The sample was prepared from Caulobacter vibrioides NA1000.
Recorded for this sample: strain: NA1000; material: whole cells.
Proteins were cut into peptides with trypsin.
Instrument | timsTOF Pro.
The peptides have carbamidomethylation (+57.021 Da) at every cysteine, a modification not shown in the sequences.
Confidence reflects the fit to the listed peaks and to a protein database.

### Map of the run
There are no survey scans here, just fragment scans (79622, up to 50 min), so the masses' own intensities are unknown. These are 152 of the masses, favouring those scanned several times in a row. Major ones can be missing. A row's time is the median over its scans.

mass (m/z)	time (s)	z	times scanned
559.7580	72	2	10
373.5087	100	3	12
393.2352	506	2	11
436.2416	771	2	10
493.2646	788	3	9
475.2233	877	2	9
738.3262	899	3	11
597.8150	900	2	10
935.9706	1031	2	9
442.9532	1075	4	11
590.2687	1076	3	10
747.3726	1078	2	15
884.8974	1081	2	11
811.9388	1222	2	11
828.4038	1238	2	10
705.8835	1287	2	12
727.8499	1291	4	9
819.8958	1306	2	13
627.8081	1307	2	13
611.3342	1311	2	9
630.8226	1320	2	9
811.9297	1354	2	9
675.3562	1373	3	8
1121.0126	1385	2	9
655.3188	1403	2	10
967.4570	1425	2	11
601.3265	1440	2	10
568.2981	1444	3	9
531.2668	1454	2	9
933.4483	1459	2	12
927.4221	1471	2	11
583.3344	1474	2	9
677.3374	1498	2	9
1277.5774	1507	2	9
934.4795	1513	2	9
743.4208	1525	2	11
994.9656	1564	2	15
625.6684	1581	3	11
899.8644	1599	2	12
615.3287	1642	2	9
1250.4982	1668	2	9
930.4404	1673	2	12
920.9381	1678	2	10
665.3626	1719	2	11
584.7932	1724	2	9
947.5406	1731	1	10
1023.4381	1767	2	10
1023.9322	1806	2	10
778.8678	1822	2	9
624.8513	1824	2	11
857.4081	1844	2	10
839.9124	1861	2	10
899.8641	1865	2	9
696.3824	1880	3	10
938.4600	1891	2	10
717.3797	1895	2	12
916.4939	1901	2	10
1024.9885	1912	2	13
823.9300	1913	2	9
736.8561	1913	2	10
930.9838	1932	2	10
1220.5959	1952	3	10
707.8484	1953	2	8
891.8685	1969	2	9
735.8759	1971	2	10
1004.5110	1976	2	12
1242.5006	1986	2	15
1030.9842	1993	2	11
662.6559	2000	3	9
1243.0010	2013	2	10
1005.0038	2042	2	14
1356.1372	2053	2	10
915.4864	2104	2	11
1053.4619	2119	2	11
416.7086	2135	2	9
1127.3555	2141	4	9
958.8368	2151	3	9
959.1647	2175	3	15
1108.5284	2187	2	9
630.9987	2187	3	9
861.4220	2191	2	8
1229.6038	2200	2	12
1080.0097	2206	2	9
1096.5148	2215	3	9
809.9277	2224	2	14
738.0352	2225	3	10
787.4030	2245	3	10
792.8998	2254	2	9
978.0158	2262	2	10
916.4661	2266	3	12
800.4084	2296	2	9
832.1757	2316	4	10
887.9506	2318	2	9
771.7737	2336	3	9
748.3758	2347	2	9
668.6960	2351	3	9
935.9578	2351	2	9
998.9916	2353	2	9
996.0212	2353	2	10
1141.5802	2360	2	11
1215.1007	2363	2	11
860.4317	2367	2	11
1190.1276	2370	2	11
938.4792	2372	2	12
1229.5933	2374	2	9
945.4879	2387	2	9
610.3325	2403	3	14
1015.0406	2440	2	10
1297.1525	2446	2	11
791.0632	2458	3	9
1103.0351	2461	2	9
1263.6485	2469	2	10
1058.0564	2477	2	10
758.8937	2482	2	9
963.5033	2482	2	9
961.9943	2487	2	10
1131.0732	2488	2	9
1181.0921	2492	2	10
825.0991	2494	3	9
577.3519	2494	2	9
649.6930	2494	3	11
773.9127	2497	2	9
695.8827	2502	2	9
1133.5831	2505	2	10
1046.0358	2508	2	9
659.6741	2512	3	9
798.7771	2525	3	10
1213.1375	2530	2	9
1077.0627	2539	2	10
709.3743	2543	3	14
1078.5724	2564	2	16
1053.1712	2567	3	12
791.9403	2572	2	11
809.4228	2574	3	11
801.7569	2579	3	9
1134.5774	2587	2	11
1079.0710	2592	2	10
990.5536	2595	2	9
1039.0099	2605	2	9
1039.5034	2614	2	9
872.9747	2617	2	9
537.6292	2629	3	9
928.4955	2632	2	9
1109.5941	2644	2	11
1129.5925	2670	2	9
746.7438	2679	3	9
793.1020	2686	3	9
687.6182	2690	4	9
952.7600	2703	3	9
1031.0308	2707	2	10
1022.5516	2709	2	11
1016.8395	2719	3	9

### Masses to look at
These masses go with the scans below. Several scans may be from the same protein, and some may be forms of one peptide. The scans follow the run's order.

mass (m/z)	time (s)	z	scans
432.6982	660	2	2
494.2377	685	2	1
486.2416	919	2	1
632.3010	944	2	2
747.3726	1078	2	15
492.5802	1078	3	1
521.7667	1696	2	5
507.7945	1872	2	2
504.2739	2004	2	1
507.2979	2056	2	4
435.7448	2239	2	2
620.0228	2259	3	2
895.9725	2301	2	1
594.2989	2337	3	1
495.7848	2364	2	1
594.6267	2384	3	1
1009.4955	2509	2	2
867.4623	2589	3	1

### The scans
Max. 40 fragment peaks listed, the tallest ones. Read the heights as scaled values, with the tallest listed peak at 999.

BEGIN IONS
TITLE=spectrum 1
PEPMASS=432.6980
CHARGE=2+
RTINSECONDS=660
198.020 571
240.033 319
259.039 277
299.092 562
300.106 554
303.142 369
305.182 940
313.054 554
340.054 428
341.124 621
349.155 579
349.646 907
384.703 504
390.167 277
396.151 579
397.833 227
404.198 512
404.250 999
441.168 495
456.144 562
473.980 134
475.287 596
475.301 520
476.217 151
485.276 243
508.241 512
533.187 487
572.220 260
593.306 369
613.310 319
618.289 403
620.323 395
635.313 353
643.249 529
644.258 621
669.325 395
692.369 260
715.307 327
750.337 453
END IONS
Candidate peptides: {"NDCAVSAK": 0.99}
Interpreted peaks: y3 at 305.18, y4 at 404.25, y5 at 475.29, y6 at 635.31, y7 at 750.34, y6-17 at 618.29

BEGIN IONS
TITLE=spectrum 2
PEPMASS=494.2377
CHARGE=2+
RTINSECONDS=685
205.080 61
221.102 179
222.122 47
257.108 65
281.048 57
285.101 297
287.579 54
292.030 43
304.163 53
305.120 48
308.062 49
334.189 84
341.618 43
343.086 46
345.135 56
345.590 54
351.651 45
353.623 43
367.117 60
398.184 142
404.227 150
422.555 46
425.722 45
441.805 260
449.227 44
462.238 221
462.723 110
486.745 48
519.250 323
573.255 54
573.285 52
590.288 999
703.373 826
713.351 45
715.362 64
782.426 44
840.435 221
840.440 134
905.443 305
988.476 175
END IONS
Candidate peptides: {"HM(ox)AEKEAR": 0.60}
Interpreted peaks: y6 at 703.37, b2 at 285.10, b2-64 at 221.10, b7-18^2 at 398.18, a2 at 257.11, precursor-64^2 at 462.24

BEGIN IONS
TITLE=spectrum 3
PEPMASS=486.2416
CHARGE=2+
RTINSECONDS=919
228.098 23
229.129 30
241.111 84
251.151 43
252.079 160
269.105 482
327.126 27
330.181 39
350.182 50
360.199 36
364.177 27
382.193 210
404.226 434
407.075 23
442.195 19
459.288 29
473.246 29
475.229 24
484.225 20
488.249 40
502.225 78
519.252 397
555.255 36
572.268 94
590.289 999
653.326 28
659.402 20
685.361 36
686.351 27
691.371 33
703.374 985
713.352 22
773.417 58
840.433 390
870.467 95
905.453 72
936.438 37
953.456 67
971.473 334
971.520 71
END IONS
Candidate peptides: {"HMAEKEAR": 0.55}
Interpreted peaks: y6 at 703.37, b2 at 269.11, y2-17 at 229.13, y6-18 at 685.36, y6-17 at 686.35, a2 at 241.11, precursor at 971.47

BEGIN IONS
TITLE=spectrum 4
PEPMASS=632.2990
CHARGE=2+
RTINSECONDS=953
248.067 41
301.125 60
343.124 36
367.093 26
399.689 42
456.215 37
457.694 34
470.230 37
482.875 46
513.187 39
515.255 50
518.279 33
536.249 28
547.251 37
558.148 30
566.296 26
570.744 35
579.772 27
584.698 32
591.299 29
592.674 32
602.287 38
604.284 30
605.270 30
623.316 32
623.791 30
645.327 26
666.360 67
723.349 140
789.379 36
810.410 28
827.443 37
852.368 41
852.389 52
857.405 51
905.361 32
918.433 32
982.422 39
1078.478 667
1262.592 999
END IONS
Candidate peptides: {"GKPEEGGFSAER": 0.90}
Interpreted peaks: y7 at 723.35, y8 at 852.39, y10 at 1078.48, y5-18 at 591.30, b11-18^2 at 536.25, precursor-17^2 at 623.79

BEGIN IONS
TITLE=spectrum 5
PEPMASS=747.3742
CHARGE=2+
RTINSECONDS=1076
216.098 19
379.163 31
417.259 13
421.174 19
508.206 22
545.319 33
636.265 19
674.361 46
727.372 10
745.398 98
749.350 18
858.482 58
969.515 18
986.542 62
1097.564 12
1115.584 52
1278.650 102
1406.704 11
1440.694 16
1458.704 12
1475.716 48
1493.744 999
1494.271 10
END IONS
Candidate peptides: {"SQYEQLAEQNRK": 0.99}
Interpreted peaks: y3 at 417.26, y4 at 545.32, y5 at 674.36, y6 at 745.40, y7 at 858.48, y8 at 986.54, y9 at 1115.58, y10 at 1278.65, y11 at 1406.70, b2 at 216.10, b3 at 379.16, b4 at 508.21, b5 at 636.27, b6 at 749.35, y8-17 at 969.52, precursor at 1493.74, int(QYE) at 421.17

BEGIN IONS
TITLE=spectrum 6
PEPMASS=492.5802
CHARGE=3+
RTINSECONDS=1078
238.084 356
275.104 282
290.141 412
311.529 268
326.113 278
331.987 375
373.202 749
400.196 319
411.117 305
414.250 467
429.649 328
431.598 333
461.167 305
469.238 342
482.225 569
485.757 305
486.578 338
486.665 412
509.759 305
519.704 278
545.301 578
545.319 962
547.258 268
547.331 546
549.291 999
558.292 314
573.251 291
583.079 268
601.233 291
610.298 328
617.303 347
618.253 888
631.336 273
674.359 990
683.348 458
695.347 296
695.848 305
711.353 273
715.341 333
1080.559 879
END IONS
Candidate peptides: {"S(-h2o)QYEQLAEQNRK": 0.20, "SQYE(-h2o)QLAEQNRK": 0.15}
The doubt is over which residue is modified.
Interpreted peaks for the first candidate: y4 at 545.32, y5 at 674.36, y6^2 at 373.20, y9^2 at 558.29, b5 at 618.25, y9-18^2 at 549.29, y11-17^2 at 695.35, b5-17 at 601.23, precursor-18^3 at 486.58, y11-17^2 iso1 at 695.85

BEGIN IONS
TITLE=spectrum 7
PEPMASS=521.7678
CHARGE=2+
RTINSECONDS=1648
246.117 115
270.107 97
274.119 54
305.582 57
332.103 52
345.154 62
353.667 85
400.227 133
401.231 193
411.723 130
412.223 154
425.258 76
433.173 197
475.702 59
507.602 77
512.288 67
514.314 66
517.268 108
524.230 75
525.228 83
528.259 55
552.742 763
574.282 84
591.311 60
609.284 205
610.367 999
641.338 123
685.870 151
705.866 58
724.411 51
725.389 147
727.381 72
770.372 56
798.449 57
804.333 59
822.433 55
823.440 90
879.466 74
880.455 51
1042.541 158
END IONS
Candidate peptides: {"YGPDPLGAPR": 0.99}
Interpreted peaks: y4 at 400.23, y6 at 610.37, y7 at 725.39, y8 at 822.43, y8^2 at 411.72, y9 at 879.47, b4 at 433.17, int(GPD) at 270.11

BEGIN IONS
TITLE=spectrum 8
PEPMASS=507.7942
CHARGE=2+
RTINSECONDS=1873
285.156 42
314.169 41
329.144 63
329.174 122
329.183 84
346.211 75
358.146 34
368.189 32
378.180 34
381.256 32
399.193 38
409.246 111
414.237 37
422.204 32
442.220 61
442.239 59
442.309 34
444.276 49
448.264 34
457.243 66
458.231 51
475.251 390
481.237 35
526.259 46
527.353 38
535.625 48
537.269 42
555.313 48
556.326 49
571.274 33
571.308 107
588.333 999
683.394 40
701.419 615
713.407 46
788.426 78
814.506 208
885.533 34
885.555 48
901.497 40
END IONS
Candidate peptides: {"EALLLEQAK": 0.99}
Interpreted peaks: y3 at 346.21, y4 at 475.25, y5 at 588.33, y6 at 701.42, y7 at 814.51, y8 at 885.53, b3 at 314.17, y3-17 at 329.18, y4-18 at 457.24, y4-17 at 458.23, y5-17 at 571.31, b4-18 at 409.25, int(EQA) at 329.14

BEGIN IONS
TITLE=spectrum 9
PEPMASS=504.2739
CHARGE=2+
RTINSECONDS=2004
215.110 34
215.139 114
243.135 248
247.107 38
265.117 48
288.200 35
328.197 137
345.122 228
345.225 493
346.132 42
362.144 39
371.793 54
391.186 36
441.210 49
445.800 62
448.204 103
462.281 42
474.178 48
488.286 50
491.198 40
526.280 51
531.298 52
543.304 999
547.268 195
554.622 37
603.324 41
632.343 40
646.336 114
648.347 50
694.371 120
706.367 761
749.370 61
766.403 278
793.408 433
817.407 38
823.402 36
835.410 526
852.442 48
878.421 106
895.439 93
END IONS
Candidate peptides: {"TLFVVGDEK": 0.99}
Interpreted peaks: y3 at 391.19, y4 at 448.20, y5 at 547.27, y6 at 646.34, y7 at 793.41, b2 at 215.14

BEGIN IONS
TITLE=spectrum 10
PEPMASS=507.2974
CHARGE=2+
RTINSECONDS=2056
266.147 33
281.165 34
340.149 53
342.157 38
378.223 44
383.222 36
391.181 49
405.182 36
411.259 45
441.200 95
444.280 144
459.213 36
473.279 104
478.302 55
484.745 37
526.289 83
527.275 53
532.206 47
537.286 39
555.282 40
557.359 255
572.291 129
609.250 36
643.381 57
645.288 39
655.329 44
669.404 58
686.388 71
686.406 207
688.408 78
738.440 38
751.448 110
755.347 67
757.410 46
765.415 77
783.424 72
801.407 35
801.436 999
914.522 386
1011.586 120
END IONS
Candidate peptides: {"VLDELT(-h2o)LTK": 0.45, "VLDELTLT(-h2o)K": 0.45}
The doubt is over which residue is modified.
Interpreted peaks for the first candidate: y4 at 444.28, y5 at 557.36, y6 at 686.41, y7 at 801.44, y8 at 914.52, y7-18 at 783.42, int(LT(-h2o)LT) at 411.26, int(DELT(-h2o)) at 441.20

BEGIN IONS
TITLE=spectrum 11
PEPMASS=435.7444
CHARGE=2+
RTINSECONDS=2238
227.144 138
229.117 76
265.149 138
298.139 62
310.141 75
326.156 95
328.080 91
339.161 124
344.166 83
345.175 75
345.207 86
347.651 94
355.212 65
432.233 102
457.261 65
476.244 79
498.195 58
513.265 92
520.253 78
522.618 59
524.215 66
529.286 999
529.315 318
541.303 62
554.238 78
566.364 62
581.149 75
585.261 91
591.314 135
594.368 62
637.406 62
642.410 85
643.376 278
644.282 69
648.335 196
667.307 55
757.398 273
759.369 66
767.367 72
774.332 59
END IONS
Candidate peptides: {"LDLPAWR": 0.95}
Interpreted peaks: y3 at 432.23, y4 at 529.29, y4^2 at 265.15, y6 at 757.40, b2 at 229.12, y2-17 at 344.17

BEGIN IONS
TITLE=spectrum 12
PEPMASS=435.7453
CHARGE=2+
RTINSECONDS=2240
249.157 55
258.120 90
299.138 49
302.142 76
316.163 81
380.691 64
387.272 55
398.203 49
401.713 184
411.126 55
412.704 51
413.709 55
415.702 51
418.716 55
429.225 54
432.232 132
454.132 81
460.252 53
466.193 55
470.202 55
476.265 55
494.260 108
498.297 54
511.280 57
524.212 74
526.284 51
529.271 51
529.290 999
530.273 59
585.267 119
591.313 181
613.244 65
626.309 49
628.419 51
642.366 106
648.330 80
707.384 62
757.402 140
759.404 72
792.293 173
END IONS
The same precursor as scan 11 and at about the same time. Recurring here: that scan's y3, y4 and y6.
Candidate peptides: {"LDLPAWR": 0.98}
Interpreted peaks: y3 at 432.23, y4 at 529.29, y5 at 642.37, y6 at 757.40, y4-18 at 511.28

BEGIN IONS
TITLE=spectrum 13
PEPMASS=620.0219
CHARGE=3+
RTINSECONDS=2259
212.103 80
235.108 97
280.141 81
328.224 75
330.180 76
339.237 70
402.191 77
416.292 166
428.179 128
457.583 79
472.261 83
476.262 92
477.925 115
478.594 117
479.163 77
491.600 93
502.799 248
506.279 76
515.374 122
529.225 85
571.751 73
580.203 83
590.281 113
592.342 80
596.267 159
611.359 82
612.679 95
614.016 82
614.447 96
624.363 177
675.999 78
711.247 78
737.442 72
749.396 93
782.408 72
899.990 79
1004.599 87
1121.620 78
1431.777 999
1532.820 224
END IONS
Candidate peptides: {"LIVTPNTDPAVIAHAVAR": 0.90}
Interpreted peaks: y6 at 624.36, y7 at 737.44, y10 at 1004.60, y10^2 at 502.80, y14 at 1431.78, y15 at 1532.82, b11 at 1121.62, precursor-18^3 at 614.02, int(AHA) at 280.14, int(PNTD) at 428.18, int(PNTDPA) at 596.27

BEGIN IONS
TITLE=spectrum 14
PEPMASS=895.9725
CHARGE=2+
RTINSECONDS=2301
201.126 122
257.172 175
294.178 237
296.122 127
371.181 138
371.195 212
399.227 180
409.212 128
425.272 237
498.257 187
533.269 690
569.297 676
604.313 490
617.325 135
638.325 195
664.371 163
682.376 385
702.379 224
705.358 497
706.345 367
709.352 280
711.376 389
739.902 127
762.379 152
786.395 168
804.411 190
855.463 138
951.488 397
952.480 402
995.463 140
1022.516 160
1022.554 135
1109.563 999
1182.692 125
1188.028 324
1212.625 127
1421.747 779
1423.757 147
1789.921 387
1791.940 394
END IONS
Candidate peptides: {"IAADPTISAFVTANAGSGK": 0.99}
Interpreted peaks: y6 at 533.27, y7 at 604.31, y8 at 705.36, y9 at 804.41, y10 at 951.49, y11 at 1022.52, y12 at 1109.56, b4 at 371.20, b6 at 569.30, b7 at 682.38, y9-18 at 786.40, b7-18 at 664.37, int(IS) at 201.13, int(PTIS) at 399.23

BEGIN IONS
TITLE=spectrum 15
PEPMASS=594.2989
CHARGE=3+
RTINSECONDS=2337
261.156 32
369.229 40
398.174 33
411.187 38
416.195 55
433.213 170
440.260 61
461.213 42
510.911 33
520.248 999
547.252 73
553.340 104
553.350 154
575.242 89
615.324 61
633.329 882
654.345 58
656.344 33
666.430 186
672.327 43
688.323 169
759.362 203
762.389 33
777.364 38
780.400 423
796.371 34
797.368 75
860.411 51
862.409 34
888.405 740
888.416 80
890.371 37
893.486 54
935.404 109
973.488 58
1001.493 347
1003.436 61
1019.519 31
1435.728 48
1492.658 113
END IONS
Candidate peptides: {"SDRSELAELFLSSNGR": 0.99}
Interpreted peaks: y4 at 433.21, y5 at 520.25, y6 at 633.33, y7 at 780.40, y8 at 893.49, b5 at 575.24, b6 at 688.32, b7 at 759.36, b8 at 888.41, b9 at 1001.49, y4-17 at 416.20, y6-18 at 615.32, y7-18 at 762.39, a8 at 860.41, a9 at 973.49

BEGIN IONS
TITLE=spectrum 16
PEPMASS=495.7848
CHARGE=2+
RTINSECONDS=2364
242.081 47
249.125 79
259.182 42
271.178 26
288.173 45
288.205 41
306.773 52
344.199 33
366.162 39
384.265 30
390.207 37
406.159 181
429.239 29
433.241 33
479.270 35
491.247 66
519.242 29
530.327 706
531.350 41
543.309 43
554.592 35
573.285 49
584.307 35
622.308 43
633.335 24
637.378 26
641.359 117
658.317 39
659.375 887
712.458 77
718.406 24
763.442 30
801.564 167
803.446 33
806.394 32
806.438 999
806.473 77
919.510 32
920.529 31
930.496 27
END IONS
Candidate peptides: {"ALFEEIIR": 0.99}
Interpreted peaks: y2 at 288.21, y4 at 530.33, y5 at 659.38, y6 at 806.44, y7 at 919.51, y2-17 at 271.18, y3-17 at 384.27, y5-18 at 641.36, int(FEE) at 406.16, int(LFEE) at 519.24

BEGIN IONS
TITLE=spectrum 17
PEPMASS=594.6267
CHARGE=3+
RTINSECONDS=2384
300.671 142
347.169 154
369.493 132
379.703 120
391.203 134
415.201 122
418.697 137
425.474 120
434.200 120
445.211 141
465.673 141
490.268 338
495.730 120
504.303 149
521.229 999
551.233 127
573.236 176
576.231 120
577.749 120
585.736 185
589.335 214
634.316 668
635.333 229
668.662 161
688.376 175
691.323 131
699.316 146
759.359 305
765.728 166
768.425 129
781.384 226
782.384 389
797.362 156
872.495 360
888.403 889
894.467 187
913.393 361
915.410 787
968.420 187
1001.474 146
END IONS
Compared with scan 15, this peptide measures about 0.98 Da heavier. Recurring here: scan 15's b7, b8 and b9. Shifted by that mass: that scan's y4 to 434.20, y5 to 521.23, y6 to 634.32, y7 to 781.38, y8 to 894.47.
Candidate peptides: {"SDRSELAELFLSSN(deam)GR": 0.80}
Interpreted peaks: y3 at 347.17, y4 at 434.20, y5 at 521.23, y6 at 634.32, y7 at 781.38, y7^2 at 391.20, y8 at 894.47, b7 at 759.36, b8 at 888.40, b9 at 1001.47

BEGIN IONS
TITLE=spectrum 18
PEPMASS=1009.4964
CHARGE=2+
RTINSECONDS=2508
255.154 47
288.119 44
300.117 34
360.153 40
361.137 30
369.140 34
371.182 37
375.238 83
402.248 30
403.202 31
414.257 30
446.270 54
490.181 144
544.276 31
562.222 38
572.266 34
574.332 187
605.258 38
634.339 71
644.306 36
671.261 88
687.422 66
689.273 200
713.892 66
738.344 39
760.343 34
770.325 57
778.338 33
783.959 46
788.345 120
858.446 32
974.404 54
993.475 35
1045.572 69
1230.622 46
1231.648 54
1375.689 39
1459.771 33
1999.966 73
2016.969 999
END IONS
Candidate peptides: {"SDTGEAQVDAEDLLQASLR": 0.90}
Interpreted peaks: y3 at 375.24, y4 at 446.27, y5 at 574.33, y6 at 687.42, y11 at 1230.62, b4 at 361.14, b5 at 490.18, b7 at 689.27, b8 at 788.35, b10 at 974.40, b7-18 at 671.26, b8-18 at 770.33, int(TGE) at 288.12

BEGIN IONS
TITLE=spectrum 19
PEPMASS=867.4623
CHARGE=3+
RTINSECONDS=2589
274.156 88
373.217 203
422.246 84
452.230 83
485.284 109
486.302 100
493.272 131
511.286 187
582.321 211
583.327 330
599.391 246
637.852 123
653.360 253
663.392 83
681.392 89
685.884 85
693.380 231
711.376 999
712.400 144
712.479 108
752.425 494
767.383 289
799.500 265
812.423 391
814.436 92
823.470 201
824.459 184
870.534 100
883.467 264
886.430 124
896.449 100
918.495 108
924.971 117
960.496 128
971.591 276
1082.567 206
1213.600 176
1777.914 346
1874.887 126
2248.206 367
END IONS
Candidate peptides: {"VAPATAAVAAPPAWIMAQATPEPAAAR": 0.90}
Interpreted peaks: y5 at 485.28, y7 at 711.38, y8 at 812.42, y9 at 883.47, y11 at 1082.57, y12 at 1213.60, y17 at 1777.91, y18^2 at 924.97, y19^2 at 960.50, b6 at 511.29, b7 at 582.32, b8 at 681.39, b9 at 752.43, b10 at 823.47, y7-18 at 693.38, b5-18 at 422.25, b6-18 at 493.27, b8-18 at 663.39, int(PPAW) at 452.23

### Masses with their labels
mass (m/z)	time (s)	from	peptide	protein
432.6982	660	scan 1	NDCAVSAK	addA
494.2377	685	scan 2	HM(ox)AEKEAR (uncertain)	addA, if the peptide is right
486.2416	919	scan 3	HMAEKEAR (uncertain)	addA, if the peptide is right
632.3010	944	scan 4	GKPEEGGFSAER	Beta-lactamase family protein (A0A0H3C8K6)
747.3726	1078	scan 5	SQYEQLAEQNRK	KRT10 of Homo sapiens (or a close relative), a contaminant
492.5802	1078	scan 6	S(-h2o)QYEQLAEQNRK (only a guess)	KRT10 of Homo sapiens (or a close relative), a contaminant, if the peptide is right
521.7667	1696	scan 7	YGPDPLGAPR	addA
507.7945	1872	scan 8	EALLLEQAK	addA
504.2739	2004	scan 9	TLFVVGDEK	addA
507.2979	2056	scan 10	VLDELT(-h2o)LTK (site uncertain)	KRT10 of Homo sapiens (or a close relative), a contaminant
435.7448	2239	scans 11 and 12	LDLPAWR	addA
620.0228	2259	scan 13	LIVTPNTDPAVIAHAVAR	2-dehydro-3-deoxy-6-phosphogalactonate aldolase (A0A0H3C6E0)
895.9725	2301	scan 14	IAADPTISAFVTANAGSGK	addA
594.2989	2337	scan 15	SDRSELAELFLSSNGR	Conserved hypothetical membrane protein (A0A0H3C9Y9)
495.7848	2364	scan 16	ALFEEIIR	addA
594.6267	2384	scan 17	SDRSELAELFLSSN(deam)GR (uncertain)	Conserved hypothetical membrane protein (A0A0H3C9Y9), if the peptide is right
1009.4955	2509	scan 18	SDTGEAQVDAEDLLQASLR	Type IV secretory pathway, VirB11 ATPase (A0A0H3C9Y5)
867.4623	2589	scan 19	VAPATAAVAAPPAWIMAQATPEPAAAR	addA

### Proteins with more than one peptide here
- Scans 1, 7, 8, 9, 11, 12, 14, 16 and 19: 8 peptides of DNA 3'-5' helicase (addA, A0A0H3CCR6). These scans cover residues 7-25, 241-247, 313-321, 435-443, 605-612, 839-846 and 922-958 of its 1153 residues. Scans 2 and 3 may belong here too.
- Scans 5 and 10: 2 peptides of Keratin, type I cytoskeletal 10 (KRT10, P13645, Homo sapiens), a common contaminant. These scans cover residues 258-266 and 323-334 of its 584 residues. Scan 6 may belong here too.